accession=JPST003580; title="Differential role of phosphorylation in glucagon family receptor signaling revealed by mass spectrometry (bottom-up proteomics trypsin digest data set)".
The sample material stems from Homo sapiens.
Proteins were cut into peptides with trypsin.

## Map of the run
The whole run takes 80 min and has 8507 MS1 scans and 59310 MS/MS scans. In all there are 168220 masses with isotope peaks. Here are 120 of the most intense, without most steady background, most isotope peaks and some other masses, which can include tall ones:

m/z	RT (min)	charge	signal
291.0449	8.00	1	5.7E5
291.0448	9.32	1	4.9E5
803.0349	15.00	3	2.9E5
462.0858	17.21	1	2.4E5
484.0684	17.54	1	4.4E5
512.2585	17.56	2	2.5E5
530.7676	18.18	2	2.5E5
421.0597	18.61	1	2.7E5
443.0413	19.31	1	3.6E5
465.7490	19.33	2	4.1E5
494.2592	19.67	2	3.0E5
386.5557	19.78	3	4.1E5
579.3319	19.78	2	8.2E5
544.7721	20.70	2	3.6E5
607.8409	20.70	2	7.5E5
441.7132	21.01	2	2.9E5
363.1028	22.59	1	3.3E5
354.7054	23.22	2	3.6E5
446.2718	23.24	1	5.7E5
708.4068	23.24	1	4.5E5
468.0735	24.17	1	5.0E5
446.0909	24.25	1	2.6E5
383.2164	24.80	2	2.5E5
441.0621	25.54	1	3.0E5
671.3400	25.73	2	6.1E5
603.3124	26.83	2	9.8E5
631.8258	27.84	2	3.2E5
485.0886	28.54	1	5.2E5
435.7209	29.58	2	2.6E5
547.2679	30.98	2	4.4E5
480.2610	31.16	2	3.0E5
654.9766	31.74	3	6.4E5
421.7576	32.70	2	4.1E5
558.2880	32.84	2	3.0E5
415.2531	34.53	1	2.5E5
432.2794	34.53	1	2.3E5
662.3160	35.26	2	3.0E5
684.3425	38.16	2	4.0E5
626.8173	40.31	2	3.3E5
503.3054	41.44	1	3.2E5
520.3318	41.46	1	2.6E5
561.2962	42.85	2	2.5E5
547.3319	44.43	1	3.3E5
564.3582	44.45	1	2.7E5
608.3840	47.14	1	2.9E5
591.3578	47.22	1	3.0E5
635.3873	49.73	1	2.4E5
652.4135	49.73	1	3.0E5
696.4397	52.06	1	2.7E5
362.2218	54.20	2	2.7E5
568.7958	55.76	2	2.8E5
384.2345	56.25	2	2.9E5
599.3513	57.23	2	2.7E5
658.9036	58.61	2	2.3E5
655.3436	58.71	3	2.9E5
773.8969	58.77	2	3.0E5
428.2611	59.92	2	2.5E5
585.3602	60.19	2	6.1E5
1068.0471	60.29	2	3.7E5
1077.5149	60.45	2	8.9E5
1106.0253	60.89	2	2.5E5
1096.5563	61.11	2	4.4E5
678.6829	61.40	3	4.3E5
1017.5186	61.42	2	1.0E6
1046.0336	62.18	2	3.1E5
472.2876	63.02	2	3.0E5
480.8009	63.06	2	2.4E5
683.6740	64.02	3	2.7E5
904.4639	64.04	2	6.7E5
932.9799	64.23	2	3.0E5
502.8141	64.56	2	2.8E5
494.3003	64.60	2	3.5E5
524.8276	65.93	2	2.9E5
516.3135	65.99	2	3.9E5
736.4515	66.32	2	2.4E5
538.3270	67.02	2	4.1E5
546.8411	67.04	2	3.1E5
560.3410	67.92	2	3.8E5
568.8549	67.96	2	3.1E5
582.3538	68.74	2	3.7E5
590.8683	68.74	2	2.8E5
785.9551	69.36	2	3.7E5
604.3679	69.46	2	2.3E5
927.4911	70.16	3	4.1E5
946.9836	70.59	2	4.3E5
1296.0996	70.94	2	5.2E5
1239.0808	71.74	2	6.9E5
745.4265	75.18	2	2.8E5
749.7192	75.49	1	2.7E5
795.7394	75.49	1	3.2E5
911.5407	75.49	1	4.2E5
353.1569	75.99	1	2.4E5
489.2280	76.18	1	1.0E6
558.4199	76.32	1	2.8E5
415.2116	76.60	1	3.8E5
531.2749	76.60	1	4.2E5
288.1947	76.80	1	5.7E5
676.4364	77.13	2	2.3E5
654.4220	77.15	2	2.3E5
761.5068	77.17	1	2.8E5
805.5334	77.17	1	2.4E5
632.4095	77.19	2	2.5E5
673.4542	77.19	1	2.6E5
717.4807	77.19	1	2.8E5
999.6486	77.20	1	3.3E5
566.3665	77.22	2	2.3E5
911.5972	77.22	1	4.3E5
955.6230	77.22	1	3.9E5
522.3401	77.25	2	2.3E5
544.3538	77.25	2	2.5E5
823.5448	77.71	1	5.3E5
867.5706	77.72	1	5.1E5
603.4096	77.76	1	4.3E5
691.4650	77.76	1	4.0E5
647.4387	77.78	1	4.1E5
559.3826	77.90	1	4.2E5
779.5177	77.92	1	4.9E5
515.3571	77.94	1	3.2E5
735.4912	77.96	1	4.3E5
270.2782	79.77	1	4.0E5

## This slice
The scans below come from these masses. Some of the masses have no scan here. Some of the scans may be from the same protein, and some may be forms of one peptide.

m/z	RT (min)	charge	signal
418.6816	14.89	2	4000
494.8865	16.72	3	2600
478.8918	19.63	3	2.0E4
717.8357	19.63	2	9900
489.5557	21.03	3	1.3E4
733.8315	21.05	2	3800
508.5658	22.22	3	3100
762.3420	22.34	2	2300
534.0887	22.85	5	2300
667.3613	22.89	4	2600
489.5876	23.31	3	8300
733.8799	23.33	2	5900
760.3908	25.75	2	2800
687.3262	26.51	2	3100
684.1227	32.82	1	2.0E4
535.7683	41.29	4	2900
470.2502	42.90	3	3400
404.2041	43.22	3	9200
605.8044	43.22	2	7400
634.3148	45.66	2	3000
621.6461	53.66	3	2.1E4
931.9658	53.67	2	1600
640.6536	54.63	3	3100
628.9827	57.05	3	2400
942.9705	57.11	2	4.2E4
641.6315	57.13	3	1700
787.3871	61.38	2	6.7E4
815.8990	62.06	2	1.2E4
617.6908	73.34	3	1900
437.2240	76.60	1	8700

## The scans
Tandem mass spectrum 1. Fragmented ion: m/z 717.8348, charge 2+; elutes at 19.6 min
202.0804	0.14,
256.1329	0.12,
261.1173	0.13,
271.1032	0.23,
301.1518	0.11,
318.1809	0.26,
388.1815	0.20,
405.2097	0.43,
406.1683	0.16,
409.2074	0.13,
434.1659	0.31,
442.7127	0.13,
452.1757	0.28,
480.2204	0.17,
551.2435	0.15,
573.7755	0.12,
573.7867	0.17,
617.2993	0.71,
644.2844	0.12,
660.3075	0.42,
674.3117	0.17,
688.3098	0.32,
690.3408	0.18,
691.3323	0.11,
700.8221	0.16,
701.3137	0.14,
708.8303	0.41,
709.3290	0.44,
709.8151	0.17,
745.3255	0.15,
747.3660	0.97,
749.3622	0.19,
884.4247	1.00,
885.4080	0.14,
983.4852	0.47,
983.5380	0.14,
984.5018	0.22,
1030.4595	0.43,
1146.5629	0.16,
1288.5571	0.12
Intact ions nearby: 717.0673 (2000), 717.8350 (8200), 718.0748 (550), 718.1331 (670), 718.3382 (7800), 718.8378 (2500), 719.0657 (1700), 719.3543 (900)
Call: NSSYVHGGLDSNGK, 99%
From: Ras GTPase-activating protein-binding protein 1 (G3BP1, Q13283)
Marked peaks: 202.0804 b2+, 261.1173 a3+, 271.1032 b3-H2O+, 301.1518 y3-NH3+, 318.1809 y3+, 388.1815 y4-NH3+, 405.2097 y4+, 434.1659 b4-H2O+, 442.7127 y9++, 452.1757 b4+, 551.2435 b5+, 573.7755 y11++, 617.2993 y12++, 660.3075 a6+, 688.3098 b6+, 690.3408 y7+, 708.8303 precursor-H2O++, 709.3290 precursor-NH3++, 745.3255 b7+, 747.3660 y8+, 884.4247 y9+, 983.4852 y10+, 1030.4595 b10+, 1146.5629 y11+, 1288.5571 b13+

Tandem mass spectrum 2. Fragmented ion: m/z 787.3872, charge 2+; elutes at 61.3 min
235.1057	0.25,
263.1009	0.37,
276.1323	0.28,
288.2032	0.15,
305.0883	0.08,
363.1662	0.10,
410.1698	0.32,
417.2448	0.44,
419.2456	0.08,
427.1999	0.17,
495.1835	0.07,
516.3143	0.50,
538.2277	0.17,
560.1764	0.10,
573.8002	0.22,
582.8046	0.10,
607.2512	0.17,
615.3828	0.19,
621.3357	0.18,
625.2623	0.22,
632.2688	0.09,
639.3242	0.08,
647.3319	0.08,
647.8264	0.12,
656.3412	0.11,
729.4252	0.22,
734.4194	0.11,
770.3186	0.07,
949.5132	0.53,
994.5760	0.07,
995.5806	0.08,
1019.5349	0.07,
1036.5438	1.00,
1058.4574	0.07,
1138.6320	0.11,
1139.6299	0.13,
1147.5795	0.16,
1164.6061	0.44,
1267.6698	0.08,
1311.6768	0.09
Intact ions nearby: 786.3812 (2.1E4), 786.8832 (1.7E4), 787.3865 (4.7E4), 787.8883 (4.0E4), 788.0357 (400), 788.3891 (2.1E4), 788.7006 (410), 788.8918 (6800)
Call: DFFQSYGNVVELR, 99%
From: Ras GTPase-activating protein-binding protein 1 (G3BP1, Q13283)
Marked peaks: 235.1057 a2+, 263.1009 b2+, 276.1323 internal-FQ, 288.2032 y2+, 363.1662 internal-FQS, 410.1698 b3+, 417.2448 y3+, 516.3143 y4+, 538.2277 b4+, 573.8002 y10-H2O++, 582.8046 y10++, 607.2512 b5-H2O+, 615.3828 y5+, 625.2623 b5+, 647.3319 y11-H2O++, 647.8264 y11-NH3++, 656.3412 y11++, 729.4252 y6+, 770.3186 b6-H2O+, 949.5132 y8+, 1036.5438 y9+, 1058.4574 b9+, 1147.5795 y10-NH3+, 1164.6061 y10+, 1311.6768 y11+

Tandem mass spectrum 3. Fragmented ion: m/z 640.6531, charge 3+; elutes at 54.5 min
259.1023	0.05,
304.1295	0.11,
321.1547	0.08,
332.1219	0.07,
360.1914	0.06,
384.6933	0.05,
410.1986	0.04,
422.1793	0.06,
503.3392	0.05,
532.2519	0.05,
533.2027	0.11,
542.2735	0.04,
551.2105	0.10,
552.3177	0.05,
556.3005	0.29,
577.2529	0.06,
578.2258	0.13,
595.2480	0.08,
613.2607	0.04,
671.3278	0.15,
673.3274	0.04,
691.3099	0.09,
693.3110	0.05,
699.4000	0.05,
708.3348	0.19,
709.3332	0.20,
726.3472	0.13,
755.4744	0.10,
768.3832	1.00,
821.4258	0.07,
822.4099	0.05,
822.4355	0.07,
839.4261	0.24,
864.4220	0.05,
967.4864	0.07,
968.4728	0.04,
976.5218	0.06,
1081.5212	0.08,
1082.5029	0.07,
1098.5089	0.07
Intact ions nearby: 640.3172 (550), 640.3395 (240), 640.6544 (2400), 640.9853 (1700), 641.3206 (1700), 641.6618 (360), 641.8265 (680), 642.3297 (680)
Call: [Carbamidomethyl]-QYYTLLNQAPDMLHR, 70% / other, 30%
From: Ras GTPase-activating protein-binding protein 1 (G3BP1, Q13283), if the peptide is right
Marked peaks: 321.1547 a2+, 332.1219 b2-NH3+, 384.6933 y6++, 532.2519 y9-H2O++, 556.3005 y4+, 595.2480 b4-H2O+, 613.2607 b4+, 671.3278 y5+, 708.3348 b5-H2O+, 726.3472 b5+, 768.3832 y6+, 821.4258 b6-H2O+, 822.4099 b6-NH3+, 839.4261 b6+, 864.4220 b14-H2O++, 967.4864 y8+, 1081.5212 b8+

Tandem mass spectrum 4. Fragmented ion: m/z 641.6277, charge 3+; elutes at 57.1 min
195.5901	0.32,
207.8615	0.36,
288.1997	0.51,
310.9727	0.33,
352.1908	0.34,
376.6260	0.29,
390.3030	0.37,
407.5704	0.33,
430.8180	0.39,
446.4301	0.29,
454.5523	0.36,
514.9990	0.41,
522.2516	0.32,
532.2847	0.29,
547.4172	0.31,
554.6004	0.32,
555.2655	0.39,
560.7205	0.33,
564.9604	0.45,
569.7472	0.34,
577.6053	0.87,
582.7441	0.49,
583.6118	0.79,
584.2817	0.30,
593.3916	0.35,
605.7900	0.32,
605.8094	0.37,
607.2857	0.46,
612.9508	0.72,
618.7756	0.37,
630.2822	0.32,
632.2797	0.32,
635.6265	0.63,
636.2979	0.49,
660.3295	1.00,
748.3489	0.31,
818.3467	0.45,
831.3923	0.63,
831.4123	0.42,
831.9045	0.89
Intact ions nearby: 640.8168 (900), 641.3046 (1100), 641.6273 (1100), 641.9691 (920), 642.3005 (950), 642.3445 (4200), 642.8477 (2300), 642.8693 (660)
Call: SSSPAPADIAQTVQEDLR with a calcium ion in place of two protons (+37.947 Da); the site is not settled, 25% / other, 75%
From: Ras GTPase-activating protein-binding protein 1 (G3BP1, Q13283), if the peptide is right
Marked peaks: 288.1997 y2+, 554.6004 y15+++, 583.6118 y16+++, 635.6265 precursor-H2O+++, 660.3295 y5+, 831.3923 y15++

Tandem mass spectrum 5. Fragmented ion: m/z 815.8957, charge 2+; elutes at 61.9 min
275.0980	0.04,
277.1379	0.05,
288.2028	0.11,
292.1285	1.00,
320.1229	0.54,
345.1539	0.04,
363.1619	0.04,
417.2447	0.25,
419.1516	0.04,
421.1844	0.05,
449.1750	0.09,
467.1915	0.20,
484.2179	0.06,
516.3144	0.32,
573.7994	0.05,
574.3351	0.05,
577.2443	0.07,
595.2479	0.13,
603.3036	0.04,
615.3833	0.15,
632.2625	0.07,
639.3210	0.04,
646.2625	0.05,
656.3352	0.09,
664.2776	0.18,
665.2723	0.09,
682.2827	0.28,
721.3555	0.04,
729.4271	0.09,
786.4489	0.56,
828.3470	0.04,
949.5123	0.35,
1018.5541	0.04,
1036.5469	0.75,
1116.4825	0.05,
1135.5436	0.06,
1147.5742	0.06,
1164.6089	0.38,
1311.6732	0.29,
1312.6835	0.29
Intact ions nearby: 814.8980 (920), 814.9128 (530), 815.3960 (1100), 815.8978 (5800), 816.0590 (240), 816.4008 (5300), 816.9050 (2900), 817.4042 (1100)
Against scan 2, the neutral mass is about 57.02 Da heavier. Recurring here: that scan's y4+, y5+, y6+, y8+, y9+, y10+, y11+ and y11++. Shifted by that mass: scan 2's b2+ to 320.1229, b3+ to 467.1915, b4+ to 595.2479, b5+ to 682.2827.
Call: [Carbamidomethyl]-DFFQSYGNVVELR, 75% / other, 25%
From: Ras GTPase-activating protein-binding protein 1 (G3BP1, Q13283), if the peptide is right
Marked peaks: 288.2028 y2+, 292.1285 a2+, 320.1229 b2+, 417.2447 y3+, 449.1750 b3-H2O+, 467.1915 b3+, 516.3144 y4+, 573.7994 y10-H2O++, 577.2443 b4-H2O+, 595.2479 b4+, 615.3833 y5+, 656.3352 y11++, 664.2776 b5-H2O+, 682.2827 b5+, 721.3555 y12-NH3++, 729.4271 y6+, 786.4489 y7+, 949.5123 y8+, 1036.5469 y9+, 1147.5742 y10-NH3+, 1164.6089 y10+, 1311.6732 y11+, 1312.6835 y11+ isotope

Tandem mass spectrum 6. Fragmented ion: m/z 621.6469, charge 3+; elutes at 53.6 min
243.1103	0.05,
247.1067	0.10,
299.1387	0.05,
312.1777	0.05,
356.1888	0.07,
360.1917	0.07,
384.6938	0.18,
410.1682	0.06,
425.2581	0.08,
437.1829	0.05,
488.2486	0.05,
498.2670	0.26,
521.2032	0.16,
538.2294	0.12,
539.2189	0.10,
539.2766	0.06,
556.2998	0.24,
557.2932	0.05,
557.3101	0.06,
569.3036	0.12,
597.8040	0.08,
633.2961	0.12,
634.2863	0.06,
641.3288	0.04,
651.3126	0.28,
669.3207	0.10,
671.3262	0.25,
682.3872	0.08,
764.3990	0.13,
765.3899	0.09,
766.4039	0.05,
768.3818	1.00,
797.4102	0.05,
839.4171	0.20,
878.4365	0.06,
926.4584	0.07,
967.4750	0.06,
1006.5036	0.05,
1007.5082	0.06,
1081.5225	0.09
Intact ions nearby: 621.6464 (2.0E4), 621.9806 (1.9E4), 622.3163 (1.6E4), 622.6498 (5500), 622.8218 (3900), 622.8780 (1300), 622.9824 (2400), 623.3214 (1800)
Call: QYYTLLNQAPDMLHR, 99%
From: Ras GTPase-activating protein-binding protein 1 (G3BP1, Q13283)
Marked peaks: 243.1103 internal-NQ, 312.1777 y2+, 356.1888 internal-LNQ, 384.6938 y6++, 425.2581 y3+, 437.1829 b3-H2O+, 538.2294 b4-H2O+, 539.2189 b4-NH3+, 539.2766 y4-NH3+, 556.2998 y4+, 597.8040 y10++, 641.3288 a5+, 651.3126 b5-H2O+, 669.3207 b5+, 671.3262 y5+, 764.3990 b6-H2O+, 768.3818 y6+, 839.4171 y7+, 878.4365 b7-H2O+, 967.4750 y8+, 1006.5036 b8-H2O+, 1081.5225 y9+
Likely also present: GFLEDLAPPER (2+), giving 498.2670 y4+, 569.3036 y5+, 682.3872 y6+, 797.4102 y7+, 926.4584 y8+

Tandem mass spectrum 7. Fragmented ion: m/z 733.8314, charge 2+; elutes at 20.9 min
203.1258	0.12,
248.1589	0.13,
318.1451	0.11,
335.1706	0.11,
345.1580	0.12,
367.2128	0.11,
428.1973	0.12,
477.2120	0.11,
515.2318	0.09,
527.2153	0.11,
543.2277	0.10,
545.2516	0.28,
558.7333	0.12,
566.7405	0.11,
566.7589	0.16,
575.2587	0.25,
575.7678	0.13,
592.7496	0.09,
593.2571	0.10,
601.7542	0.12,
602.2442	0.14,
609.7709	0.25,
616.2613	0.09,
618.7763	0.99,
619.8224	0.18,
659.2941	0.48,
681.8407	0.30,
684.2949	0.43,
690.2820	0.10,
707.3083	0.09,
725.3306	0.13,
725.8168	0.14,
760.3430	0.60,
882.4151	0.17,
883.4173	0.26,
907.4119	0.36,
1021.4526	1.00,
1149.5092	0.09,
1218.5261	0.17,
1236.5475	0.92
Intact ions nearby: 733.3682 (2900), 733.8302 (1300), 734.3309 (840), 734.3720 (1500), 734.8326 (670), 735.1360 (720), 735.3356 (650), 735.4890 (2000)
Call: VMSQNFTNC[Carbamidomethyl]HTK, 99%
From: Ras GTPase-activating protein-binding protein 1 (G3BP1, Q13283)
Marked peaks: 248.1589 y2+, 318.1451 b3+, 367.2128 y3-H2O+, 428.1973 b4-H2O+, 477.2120 internal-SQNF, 543.2277 b5-NH3+, 545.2516 y4+, 566.7405 y9-NH3++, 575.2587 y9++, 609.7709 y10-H2O++, 618.7763 y10++, 659.2941 y5+, 684.2949 y11++, 690.2820 b6-NH3+, 707.3083 b6+, 760.3430 y6+, 907.4119 y7+, 1021.4526 y8+, 1149.5092 y9+, 1218.5261 y10-H2O+, 1236.5475 y10+

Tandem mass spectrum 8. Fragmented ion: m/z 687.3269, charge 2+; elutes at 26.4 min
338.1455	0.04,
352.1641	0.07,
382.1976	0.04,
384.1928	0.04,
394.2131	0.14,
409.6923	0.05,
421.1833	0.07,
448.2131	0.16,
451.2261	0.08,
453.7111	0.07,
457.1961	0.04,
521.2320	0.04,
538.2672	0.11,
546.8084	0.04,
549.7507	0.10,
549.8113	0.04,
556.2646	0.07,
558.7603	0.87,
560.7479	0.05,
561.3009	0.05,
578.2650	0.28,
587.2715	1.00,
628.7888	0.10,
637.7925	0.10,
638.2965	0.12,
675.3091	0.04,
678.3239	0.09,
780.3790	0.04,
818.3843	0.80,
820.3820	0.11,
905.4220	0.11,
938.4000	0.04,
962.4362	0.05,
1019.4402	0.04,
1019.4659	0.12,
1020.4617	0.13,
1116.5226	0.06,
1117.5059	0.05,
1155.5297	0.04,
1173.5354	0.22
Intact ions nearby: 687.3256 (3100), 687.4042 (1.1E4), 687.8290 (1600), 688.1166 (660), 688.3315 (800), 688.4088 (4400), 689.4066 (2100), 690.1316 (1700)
Call: VTGPGGSPC[Carbamidomethyl]LGSER, 99%
From: Protein lin-28 homolog B (LIN28B, Q6ZN17)
Marked peaks: 394.2131 b5-H2O+, 409.6923 y7++, 448.2131 y4+, 451.2261 b6-H2O+, 538.2672 b7-H2O+, 549.7507 y11-H2O++, 556.2646 b7+, 558.7603 y11++, 561.3009 y5+, 578.2650 y12-H2O++, 587.2715 y12++, 628.7888 y13-H2O++, 637.7925 y13++, 638.2965 y13++ isotope, 678.3239 precursor-H2O++, 818.3843 y7+, 905.4220 y8+, 962.4362 y9+, 1019.4659 y10+, 1020.4617 y10+ isotope, 1116.5226 y11+, 1155.5297 y12-H2O+, 1173.5354 y12+

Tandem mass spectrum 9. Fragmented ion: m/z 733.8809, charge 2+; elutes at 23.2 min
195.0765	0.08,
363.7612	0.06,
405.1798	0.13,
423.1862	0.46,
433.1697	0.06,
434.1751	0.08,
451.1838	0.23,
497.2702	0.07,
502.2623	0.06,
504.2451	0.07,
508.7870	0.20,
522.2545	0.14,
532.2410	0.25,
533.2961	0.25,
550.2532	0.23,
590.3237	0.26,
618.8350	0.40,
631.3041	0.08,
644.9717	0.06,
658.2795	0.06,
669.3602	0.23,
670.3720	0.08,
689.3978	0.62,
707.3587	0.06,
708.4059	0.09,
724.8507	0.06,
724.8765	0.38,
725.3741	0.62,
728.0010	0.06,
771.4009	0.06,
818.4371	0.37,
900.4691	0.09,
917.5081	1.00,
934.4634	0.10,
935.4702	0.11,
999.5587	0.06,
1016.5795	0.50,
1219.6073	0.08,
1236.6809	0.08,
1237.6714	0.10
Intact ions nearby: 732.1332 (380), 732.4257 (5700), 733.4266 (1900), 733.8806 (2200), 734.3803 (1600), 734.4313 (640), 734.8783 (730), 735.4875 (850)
Call: ETGYVVERPSTTK, 99%
From: Bcl-2-associated transcription factor 1 (BCLAF1, Q9NYF8)
Marked peaks: 423.1862 a4+, 433.1697 b4-H2O+, 451.1838 b4+, 508.7870 y9++, 522.2545 a5+, 532.2410 b5-H2O+, 533.2961 y5+, 550.2532 b5+, 590.3237 y10++, 618.8350 y11++, 631.3041 b6-H2O+, 669.3602 y12++, 689.3978 y6+, 724.8765 precursor-H2O++, 725.3741 precursor-NH3++, 818.4371 y7+, 917.5081 y8+, 934.4634 b8+, 935.4702 b8+ isotope, 999.5587 y9-NH3+, 1016.5795 y9+, 1219.6073 b11+

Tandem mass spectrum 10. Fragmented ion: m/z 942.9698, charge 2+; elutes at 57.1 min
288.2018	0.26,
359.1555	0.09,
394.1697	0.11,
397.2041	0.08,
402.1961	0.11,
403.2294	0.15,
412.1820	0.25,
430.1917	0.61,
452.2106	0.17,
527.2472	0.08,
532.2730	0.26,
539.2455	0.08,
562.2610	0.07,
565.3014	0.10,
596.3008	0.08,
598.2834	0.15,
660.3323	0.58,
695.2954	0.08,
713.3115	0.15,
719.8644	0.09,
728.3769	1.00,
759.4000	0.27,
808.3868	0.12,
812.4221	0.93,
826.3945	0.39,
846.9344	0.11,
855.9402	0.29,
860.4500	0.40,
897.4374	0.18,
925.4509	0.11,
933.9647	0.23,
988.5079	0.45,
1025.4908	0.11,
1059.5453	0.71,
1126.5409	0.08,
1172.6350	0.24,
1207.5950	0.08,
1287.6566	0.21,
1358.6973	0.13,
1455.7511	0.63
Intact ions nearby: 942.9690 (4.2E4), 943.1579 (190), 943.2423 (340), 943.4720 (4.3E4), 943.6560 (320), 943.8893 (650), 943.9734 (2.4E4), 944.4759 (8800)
Call: SSSPAPADIAQTVQEDLR, 99%
From: Ras GTPase-activating protein-binding protein 1 (G3BP1, Q13283)
Marked peaks: 288.2018 y2+, 359.1555 b4+, 402.1961 a5+, 403.2294 y3+, 412.1820 b5-H2O+, 430.1917 b5+, 527.2472 b6+, 532.2730 y4+, 565.3014 internal-PAPADI, 596.3008 internal-PADIAQ, 598.2834 b7+, 660.3323 y5+, 695.2954 b8-H2O+, 713.3115 b8+, 719.8644 y13-NH3++, 728.3769 y13++, 759.4000 y6+, 808.3868 b9-H2O+, 812.4221 y15++, 826.3945 b9+, 846.9344 y16-H2O++, 855.9402 y16++, 860.4500 y7+, 897.4374 b10+, 933.9647 precursor-H2O++, 988.5079 y8+, 1025.4908 b11+, 1059.5453 y9+, 1126.5409 b12+, 1172.6350 y10+, 1207.5950 b13-H2O+, 1287.6566 y11+, 1358.6973 y12+, 1455.7511 y13+

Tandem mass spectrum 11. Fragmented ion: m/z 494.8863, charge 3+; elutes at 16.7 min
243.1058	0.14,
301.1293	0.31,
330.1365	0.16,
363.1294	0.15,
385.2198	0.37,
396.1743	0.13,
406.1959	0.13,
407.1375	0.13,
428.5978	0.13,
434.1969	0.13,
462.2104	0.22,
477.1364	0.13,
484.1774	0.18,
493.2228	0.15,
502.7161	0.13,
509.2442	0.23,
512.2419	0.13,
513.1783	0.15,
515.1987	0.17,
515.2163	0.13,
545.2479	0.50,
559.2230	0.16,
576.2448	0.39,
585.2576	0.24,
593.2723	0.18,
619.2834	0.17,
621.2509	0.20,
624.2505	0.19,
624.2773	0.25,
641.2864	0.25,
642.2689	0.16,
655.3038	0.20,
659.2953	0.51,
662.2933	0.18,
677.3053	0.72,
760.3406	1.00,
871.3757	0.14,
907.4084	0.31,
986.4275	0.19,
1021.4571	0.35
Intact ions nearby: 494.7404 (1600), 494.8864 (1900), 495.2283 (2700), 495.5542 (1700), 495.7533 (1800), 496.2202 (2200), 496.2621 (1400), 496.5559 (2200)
Against scan 7, this peptide measures about 15.99 Da heavier. Recurring here: that scan's y4+, y5+, y6+, y7+ and y8+.
Call: VM[Oxidation]SQNFTNC[Carbamidomethyl]HTK, 99%
From: Ras GTPase-activating protein-binding protein 1 (G3BP1, Q13283)
Marked peaks: 385.2198 y3+, 502.7161 y8-NH3++, 545.2479 y4+, 559.2230 b5-NH3+, 576.2448 b5+, 641.2864 y5-H2O+, 642.2689 y5-NH3+, 659.2953 y5+, 760.3406 y6+, 907.4084 y7+, 1021.4571 y8+

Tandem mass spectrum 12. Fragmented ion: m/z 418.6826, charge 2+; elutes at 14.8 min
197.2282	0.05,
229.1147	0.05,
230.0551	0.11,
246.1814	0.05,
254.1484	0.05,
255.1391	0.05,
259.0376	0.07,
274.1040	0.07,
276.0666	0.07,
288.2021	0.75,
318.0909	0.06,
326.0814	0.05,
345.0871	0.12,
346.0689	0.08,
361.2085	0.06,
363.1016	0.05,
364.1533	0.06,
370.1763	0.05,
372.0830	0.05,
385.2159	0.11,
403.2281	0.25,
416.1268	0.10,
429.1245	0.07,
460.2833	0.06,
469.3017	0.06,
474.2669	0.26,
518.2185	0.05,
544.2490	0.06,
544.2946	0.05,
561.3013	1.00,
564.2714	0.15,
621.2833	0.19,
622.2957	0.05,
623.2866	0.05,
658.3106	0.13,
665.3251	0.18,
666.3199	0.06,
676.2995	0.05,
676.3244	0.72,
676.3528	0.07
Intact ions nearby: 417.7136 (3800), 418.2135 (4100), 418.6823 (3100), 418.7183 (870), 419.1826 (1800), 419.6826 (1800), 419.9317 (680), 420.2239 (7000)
Call: C[Carbamidomethyl]DSADLR, 99%
From: Bcl-2-associated transcription factor 1 (BCLAF1, Q9NYF8)
Marked peaks: 274.1040 internal-DSA, 276.0666 b2+, 288.2021 y2+, 345.0871 b3-H2O+, 363.1016 b3+, 385.2159 y3-H2O+, 403.2281 y3+, 416.1268 b4-H2O+, 474.2669 y4+, 561.3013 y5+, 658.3106 y6-H2O+, 676.3244 y6+

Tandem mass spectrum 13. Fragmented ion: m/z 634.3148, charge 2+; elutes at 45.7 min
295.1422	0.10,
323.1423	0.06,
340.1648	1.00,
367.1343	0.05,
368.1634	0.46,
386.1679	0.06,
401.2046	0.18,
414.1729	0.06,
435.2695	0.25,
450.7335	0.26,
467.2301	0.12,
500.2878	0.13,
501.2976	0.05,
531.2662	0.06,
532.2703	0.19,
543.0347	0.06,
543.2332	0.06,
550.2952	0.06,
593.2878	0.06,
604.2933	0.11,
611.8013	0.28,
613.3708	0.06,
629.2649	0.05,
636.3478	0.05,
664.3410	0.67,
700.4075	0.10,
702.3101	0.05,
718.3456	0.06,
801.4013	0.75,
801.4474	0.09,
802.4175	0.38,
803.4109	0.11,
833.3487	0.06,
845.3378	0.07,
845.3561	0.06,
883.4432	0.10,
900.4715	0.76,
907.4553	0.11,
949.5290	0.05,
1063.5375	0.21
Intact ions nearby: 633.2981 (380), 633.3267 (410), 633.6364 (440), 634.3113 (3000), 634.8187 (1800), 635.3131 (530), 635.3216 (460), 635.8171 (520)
Call: [Carbamidomethyl]-FYVHNDIFR, 90%
From: Ras GTPase-activating protein-binding protein 1 (G3BP1, Q13283)
Marked peaks: 340.1648 a2+, 367.1343 internal-HND, 368.1634 b2+, 401.2046 y6++, 435.2695 y3+, 450.7335 y7++, 467.2301 b3+, 532.2703 y8++, 550.2952 y4+, 604.2933 b4+, 664.3410 y5+, 801.4013 y6+, 833.3487 b6+, 883.4432 y7-NH3+, 900.4715 y7+, 1063.5375 y8+

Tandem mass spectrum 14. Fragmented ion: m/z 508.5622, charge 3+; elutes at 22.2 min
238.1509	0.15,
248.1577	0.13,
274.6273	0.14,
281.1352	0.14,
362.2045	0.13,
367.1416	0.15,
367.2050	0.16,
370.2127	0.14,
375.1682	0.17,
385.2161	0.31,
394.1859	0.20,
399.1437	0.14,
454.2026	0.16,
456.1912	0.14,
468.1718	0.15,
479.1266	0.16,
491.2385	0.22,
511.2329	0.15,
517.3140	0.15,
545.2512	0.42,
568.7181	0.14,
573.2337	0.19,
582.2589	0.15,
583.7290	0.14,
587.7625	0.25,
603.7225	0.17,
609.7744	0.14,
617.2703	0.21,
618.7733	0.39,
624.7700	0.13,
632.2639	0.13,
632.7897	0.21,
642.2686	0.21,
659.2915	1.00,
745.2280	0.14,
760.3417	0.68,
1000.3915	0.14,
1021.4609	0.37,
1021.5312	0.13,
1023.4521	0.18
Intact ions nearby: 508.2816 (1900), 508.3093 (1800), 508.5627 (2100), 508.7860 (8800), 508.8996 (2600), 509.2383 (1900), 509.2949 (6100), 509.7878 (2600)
Relative to scan 7, the neutral mass is about 57.02 Da heavier. Recurring here: scan 7's y2+, y4+, y5+, y6+, y8+ and y10++. Moved by the same mass: scan 7's b3+ to 375.1682.
Call: [Carbamidomethyl]-VMSQNFTNC[Carbamidomethyl]HTK, 75% / other, 25%
From: Ras GTPase-activating protein-binding protein 1 (G3BP1, Q13283), if the peptide is right
Marked peaks: 248.1577 y2+, 367.2050 y3-H2O+, 375.1682 b3+, 385.2161 y3+, 399.1437 internal-C[Carbamidomethyl]HT, 454.2026 y7++, 511.2329 y8++, 545.2512 y4+, 609.7744 y10-H2O++, 617.2703 b5+, 618.7733 y10++, 642.2686 y5-NH3+, 659.2915 y5+, 760.3417 y6+, 1021.4609 y8+

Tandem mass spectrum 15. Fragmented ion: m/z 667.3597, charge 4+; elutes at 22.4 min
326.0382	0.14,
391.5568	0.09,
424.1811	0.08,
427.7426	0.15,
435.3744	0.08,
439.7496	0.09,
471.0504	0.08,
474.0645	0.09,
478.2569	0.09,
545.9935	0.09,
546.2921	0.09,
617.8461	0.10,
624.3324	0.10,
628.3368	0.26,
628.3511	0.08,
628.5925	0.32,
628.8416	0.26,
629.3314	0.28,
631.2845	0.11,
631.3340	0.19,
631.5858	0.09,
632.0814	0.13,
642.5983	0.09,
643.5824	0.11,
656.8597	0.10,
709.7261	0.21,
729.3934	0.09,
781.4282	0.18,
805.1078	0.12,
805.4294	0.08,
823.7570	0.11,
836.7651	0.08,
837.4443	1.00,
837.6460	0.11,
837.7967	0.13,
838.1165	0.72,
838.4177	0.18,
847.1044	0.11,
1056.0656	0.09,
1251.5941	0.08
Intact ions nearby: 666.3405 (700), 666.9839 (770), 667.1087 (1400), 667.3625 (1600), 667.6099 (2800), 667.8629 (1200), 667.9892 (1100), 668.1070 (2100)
Call: unassigned

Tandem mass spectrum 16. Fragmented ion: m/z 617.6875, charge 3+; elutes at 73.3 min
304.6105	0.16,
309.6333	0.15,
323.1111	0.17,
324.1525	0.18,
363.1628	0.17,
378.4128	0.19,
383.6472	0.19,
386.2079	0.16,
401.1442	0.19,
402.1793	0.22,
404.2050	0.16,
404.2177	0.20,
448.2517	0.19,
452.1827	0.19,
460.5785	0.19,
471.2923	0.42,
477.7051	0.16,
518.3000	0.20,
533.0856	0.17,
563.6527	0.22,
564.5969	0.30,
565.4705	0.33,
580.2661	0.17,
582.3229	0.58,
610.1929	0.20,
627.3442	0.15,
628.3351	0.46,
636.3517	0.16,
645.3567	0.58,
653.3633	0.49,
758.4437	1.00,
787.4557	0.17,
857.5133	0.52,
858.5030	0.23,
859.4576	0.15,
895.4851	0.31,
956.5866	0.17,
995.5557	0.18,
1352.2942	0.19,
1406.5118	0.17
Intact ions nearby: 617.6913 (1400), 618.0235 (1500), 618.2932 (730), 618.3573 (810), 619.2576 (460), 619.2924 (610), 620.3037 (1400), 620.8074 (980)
Call: PVSLGQALEVVIQLQEK, 90%
From: Lysine-specific histone demethylase 1A (KDM1A, O60341)
Marked peaks: 386.2079 y3-H2O+, 404.2177 y3+, 582.3229 b6+, 627.3442 y5-H2O+, 628.3351 y5-NH3+, 645.3567 y5+, 653.3633 b7+, 758.4437 y6+, 857.5133 y7+, 895.4851 b9+, 956.5866 y8+

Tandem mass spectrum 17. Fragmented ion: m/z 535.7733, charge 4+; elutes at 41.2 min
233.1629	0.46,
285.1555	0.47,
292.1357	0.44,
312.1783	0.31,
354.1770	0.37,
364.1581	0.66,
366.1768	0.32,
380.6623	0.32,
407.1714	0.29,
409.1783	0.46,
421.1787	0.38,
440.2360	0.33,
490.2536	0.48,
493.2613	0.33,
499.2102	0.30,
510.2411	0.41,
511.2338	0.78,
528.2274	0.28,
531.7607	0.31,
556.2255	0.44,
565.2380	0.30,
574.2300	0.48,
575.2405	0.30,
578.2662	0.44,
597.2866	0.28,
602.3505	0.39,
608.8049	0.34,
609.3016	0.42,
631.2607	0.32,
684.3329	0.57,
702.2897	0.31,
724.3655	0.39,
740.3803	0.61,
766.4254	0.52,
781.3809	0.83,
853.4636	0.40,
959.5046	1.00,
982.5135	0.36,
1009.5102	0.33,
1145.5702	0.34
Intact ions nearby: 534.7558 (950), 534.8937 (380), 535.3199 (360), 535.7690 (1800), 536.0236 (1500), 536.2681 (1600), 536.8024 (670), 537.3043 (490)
Call: HPDSHQLFIGNLPH[Carbamidomethyl]EVDK, 35% / other, 65%
From: Ras GTPase-activating protein-binding protein 1 (G3BP1, Q13283), if the peptide is right
Marked peaks: 490.2536 y4+, 556.2255 b5-H2O+, 574.2300 b5+, 684.3329 y5+, 702.2897 b6+, 781.3809 y6+

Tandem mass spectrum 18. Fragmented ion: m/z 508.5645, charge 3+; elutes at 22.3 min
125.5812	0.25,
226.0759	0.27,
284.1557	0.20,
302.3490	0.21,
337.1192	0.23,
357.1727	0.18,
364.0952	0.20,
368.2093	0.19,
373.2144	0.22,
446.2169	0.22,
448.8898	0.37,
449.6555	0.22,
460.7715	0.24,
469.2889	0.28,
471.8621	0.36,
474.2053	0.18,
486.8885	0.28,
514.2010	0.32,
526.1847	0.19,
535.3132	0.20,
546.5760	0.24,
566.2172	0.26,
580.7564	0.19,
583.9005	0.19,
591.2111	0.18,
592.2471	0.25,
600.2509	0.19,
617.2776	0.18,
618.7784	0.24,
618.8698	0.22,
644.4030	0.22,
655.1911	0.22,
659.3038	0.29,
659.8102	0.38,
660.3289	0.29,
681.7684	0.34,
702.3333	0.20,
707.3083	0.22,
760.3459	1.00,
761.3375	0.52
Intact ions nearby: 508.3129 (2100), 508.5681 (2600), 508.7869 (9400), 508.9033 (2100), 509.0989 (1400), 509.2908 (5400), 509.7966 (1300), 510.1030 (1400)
Call: [Carbamidomethyl]-VMSQNFTNC[Carbamidomethyl]HTK, 40% / other, 60%
From: Ras GTPase-activating protein-binding protein 1 (G3BP1, Q13283), if the peptide is right
Marked peaks: 600.2509 b5-NH3+, 617.2776 b5+, 618.7784 y10++, 659.3038 y5+, 760.3459 y6+

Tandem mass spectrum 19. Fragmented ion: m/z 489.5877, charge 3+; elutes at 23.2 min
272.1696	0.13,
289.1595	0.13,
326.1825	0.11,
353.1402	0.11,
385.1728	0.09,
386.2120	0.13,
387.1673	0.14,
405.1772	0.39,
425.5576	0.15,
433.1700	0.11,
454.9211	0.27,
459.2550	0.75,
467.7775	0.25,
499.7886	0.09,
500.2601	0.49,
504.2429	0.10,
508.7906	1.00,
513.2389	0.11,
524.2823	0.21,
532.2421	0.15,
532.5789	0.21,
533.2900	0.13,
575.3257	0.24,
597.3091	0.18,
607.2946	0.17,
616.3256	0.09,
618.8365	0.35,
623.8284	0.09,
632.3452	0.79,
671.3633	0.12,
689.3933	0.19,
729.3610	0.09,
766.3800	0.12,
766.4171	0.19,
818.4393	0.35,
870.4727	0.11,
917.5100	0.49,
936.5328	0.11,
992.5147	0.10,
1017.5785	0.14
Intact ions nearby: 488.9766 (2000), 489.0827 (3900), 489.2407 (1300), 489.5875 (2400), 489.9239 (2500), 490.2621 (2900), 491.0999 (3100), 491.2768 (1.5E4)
Same neutral mass as scan 9, in a different charge state and at about the same time. Shared peaks include that scan's y5+, y6+, y7+, y8+, y9++ and y11++.
Call: ETGYVVERPSTTK, 99%
From: Bcl-2-associated transcription factor 1 (BCLAF1, Q9NYF8)
Marked peaks: 433.1700 b4-H2O+, 459.2550 y8++, 499.7886 y9-H2O++, 508.7906 y9++, 532.2421 b5-H2O+, 533.2900 y5+, 618.8365 y11++, 689.3933 y6+, 818.4393 y7+, 917.5100 y8+

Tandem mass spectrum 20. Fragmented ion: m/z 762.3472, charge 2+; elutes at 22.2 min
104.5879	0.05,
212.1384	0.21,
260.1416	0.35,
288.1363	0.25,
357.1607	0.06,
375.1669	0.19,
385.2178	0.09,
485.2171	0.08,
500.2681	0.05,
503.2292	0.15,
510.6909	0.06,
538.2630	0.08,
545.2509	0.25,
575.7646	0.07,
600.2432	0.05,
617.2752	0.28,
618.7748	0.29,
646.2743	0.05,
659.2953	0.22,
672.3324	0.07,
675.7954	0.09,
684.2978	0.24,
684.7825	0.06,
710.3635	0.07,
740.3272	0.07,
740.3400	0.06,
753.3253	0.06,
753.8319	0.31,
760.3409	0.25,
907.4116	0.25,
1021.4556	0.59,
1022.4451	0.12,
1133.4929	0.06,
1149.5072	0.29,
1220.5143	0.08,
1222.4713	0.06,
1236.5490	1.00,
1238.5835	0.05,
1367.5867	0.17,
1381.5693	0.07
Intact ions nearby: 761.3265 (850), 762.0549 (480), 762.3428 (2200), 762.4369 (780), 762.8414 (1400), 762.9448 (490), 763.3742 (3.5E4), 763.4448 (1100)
Against scan 7, this peptide measures about 57.03 Da heavier. Shared peaks include that scan's y5+, y6+, y7+, y8+, y9+, y10+, y10++ and y11++. Shifted by that mass: scan 7's b3+ to 375.1669.
Call: [Carbamidomethyl]-VMSQNFTNC[Carbamidomethyl]HTK, 85% / other, 15%
From: Ras GTPase-activating protein-binding protein 1 (G3BP1, Q13283)
Marked peaks: 260.1416 a2+, 288.1363 b2+, 357.1607 b3-H2O+, 375.1669 b3+, 385.2178 y3+, 485.2171 b4-H2O+, 503.2292 b4+, 545.2509 y4+, 600.2432 b5-NH3+, 617.2752 b5+, 618.7748 y10++, 659.2953 y5+, 684.2978 y11++, 753.8319 precursor-NH3++, 760.3409 y6+, 907.4116 y7+, 1021.4556 y8+, 1149.5072 y9+, 1236.5490 y10+, 1367.5867 y11+

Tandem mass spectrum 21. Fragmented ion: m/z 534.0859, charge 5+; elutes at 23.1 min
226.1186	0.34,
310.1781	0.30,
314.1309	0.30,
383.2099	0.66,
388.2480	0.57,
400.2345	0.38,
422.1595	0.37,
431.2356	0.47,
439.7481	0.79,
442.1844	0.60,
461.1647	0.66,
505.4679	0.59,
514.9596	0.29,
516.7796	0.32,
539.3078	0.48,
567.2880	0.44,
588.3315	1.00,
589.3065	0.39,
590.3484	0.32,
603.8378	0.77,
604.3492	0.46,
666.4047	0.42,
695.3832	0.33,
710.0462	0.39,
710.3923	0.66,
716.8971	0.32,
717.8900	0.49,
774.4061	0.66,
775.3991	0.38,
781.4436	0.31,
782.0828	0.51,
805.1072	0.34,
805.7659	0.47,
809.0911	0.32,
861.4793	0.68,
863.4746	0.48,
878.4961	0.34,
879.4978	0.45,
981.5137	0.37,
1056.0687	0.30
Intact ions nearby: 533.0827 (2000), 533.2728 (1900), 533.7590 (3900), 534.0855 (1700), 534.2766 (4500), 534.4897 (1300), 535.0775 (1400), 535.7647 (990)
Call: [Carbamidomethyl]-VPASQPRPESKPESQIPPQRPQR, 35% / other, 65%
From: Ras GTPase-activating protein-binding protein 1 (G3BP1, Q13283), if the peptide is right
Marked peaks: 383.2099 y3-NH3+, 400.2345 y3+, 431.2356 y7-NH3++, 439.7481 y7++, 539.3078 y4-NH3+, 603.8378 y10++, 716.8971 y12++, 774.4061 b14++, 781.4436 y6+, 805.1072 y21+++, 861.4793 y7-NH3+, 878.4961 y7+, 1056.0687 b19++

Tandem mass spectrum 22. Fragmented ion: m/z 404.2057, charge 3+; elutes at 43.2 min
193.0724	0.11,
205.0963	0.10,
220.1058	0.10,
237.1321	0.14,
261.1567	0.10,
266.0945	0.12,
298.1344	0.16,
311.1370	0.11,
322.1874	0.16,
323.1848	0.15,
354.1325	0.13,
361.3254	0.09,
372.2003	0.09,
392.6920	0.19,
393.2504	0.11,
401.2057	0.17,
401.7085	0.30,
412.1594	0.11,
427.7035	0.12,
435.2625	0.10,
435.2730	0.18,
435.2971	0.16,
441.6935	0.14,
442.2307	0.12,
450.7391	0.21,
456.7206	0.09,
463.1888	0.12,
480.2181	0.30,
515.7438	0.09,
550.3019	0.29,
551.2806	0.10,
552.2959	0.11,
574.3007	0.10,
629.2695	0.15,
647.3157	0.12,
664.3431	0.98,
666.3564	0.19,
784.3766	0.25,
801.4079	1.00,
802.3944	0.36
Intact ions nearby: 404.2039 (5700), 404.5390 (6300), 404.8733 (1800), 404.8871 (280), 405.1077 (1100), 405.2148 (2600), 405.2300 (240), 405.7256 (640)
Compared with scan 13, the neutral mass is about 57.02 Da lighter. Shared peaks include scan 13's y3+, y4+, y5+, y6+, y6++ and y7++. Shifted by that mass: that scan's b2+ to 311.1370.
Call: FYVHNDIFR, 99%
From: Ras GTPase-activating protein-binding protein 1 (G3BP1, Q13283)
Marked peaks: 311.1370 b2+, 322.1874 y2+, 392.6920 y6-NH3++, 401.2057 y6++, 435.2730 y3+, 442.2307 y7-NH3++, 450.7391 y7++, 480.2181 internal-HNDI, 550.3019 y4+, 647.3157 y5-NH3+, 664.3431 y5+, 784.3766 y6-NH3+, 801.4079 y6+

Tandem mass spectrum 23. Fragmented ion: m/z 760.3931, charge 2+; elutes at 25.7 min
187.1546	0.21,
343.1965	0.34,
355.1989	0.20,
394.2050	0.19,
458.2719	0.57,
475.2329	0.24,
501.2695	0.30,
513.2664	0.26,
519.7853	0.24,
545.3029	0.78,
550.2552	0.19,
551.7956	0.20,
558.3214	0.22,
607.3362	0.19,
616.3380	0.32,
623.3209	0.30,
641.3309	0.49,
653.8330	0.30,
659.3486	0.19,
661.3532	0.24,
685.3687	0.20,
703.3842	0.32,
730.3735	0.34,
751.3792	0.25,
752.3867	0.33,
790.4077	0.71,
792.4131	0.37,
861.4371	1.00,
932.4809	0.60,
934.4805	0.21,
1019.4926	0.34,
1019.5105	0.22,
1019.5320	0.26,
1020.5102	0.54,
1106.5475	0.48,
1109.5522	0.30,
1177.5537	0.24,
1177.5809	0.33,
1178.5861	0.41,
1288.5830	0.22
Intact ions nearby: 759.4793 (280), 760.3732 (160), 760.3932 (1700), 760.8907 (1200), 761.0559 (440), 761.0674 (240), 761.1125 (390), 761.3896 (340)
Call: TLQASSAASSASPVSR, 99%
From: DNA repair protein XRCC1 (XRCC1, P18887)
Marked peaks: 343.1965 b3+, 355.1989 internal-ASPV, 458.2719 y4+, 501.2695 b5+, 545.3029 y5+, 616.3380 y6+, 641.3309 b7-H2O+, 659.3486 b7+, 685.3687 y7-H2O+, 703.3842 y7+, 730.3735 b8+, 751.3792 precursor-H2O++, 790.4077 y8+, 861.4371 y9+, 932.4809 y10+, 1019.5105 y11+, 1106.5475 y12+, 1177.5809 y13+, 1178.5861 y13+ isotope

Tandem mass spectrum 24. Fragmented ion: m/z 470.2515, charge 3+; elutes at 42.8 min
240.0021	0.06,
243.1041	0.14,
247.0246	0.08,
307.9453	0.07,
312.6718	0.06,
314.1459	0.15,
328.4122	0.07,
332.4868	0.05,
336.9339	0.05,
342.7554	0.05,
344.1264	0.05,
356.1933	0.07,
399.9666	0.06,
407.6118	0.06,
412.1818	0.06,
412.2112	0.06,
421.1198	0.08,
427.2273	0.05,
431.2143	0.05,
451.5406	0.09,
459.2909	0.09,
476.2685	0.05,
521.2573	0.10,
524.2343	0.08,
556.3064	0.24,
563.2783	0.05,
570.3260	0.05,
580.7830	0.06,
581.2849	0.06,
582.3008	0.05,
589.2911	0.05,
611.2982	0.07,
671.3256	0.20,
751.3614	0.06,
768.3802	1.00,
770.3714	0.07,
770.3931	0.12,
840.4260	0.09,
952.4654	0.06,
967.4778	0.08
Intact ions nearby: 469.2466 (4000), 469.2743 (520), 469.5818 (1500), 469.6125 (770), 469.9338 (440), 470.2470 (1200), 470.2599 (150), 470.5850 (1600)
Compared with scan 6, the neutral mass is about 454.19 Da lighter. Shared peaks include that scan's y4+, y5+, y6+ and y8+.
Call: TLLNQAPDMLHR, 90%
From: Ras GTPase-activating protein-binding protein 1 (G3BP1, Q13283)
Marked peaks: 314.1459 internal-NQA, 344.1264 internal-PDM, 356.1933 internal-LNQ, 412.1818 internal-QAPD, 427.2273 internal-LNQA, 556.3064 y4+, 570.3260 b5+, 589.2911 y10-NH3++, 671.3256 y5+, 751.3614 y6-NH3+, 768.3802 y6+, 967.4778 y8+

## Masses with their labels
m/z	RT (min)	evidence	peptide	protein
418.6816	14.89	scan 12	C[Carbamidomethyl]DSADLR	BCLAF1
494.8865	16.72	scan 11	VM[Oxidation]SQNFTNC[Carbamidomethyl]HTK	G3BP1
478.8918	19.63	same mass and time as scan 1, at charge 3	NSSYVHGGLDSNGK	G3BP1
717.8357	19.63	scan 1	NSSYVHGGLDSNGK	G3BP1
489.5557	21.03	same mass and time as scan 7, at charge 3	VMSQNFTNC[Carbamidomethyl]HTK	G3BP1
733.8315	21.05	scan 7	VMSQNFTNC[Carbamidomethyl]HTK	G3BP1
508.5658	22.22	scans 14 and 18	[Carbamidomethyl]-VMSQNFTNC[Carbamidomethyl]HTK (uncertain)	G3BP1, if the peptide is right
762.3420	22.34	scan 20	[Carbamidomethyl]-VMSQNFTNC[Carbamidomethyl]HTK	G3BP1
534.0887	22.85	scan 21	[Carbamidomethyl]-VPASQPRPESKPESQIPPQRPQR (only a guess)	G3BP1, if the peptide is right
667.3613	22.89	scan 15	no label	-
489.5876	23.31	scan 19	ETGYVVERPSTTK	BCLAF1
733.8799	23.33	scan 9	ETGYVVERPSTTK	BCLAF1
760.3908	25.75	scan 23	TLQASSAASSASPVSR	XRCC1
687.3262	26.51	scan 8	VTGPGGSPC[Carbamidomethyl]LGSER	LIN28B
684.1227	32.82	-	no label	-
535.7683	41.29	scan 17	HPDSHQLFIGNLPH[Carbamidomethyl]EVDK (only a guess)	G3BP1, if the peptide is right
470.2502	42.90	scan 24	TLLNQAPDMLHR	G3BP1
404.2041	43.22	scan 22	FYVHNDIFR	G3BP1
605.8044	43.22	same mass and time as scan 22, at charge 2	FYVHNDIFR	G3BP1
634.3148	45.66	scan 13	[Carbamidomethyl]-FYVHNDIFR	G3BP1
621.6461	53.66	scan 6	QYYTLLNQAPDMLHR	G3BP1
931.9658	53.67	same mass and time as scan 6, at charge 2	QYYTLLNQAPDMLHR	G3BP1
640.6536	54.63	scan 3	[Carbamidomethyl]-QYYTLLNQAPDMLHR (uncertain)	G3BP1, if the peptide is right
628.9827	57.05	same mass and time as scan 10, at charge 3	SSSPAPADIAQTVQEDLR	G3BP1
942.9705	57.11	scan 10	SSSPAPADIAQTVQEDLR	G3BP1
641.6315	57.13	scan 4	SSSPAPADIAQTVQEDLR and a calcium ion in place of two protons (+37.947 Da), position not fixed by the fragments (only a guess)	G3BP1, if the peptide is right
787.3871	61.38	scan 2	DFFQSYGNVVELR	G3BP1
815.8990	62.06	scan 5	[Carbamidomethyl]-DFFQSYGNVVELR (uncertain)	G3BP1, if the peptide is right
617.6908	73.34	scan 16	PVSLGQALEVVIQLQEK	KDM1A
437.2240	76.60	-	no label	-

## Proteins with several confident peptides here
- Scans 1, 2, 6, 7, 10, 11, 13, 20, 22 and 24: 7 peptides of Ras GTPase-activating protein-binding protein 1 (G3BP1, Q13283). These scans cover residues 18-32, 37-50, 65-76, 124-132, 230-247 and 358-370 of its 466 residues. Scans 3, 4, 5, 14, 17, 18 and 21 may belong here too.
- Scans 9, 12 and 19: 2 peptides of Bcl-2-associated transcription factor 1 (BCLAF1, Q9NYF8). These scans cover residues 463-475 and 688-694 of its 920 residues.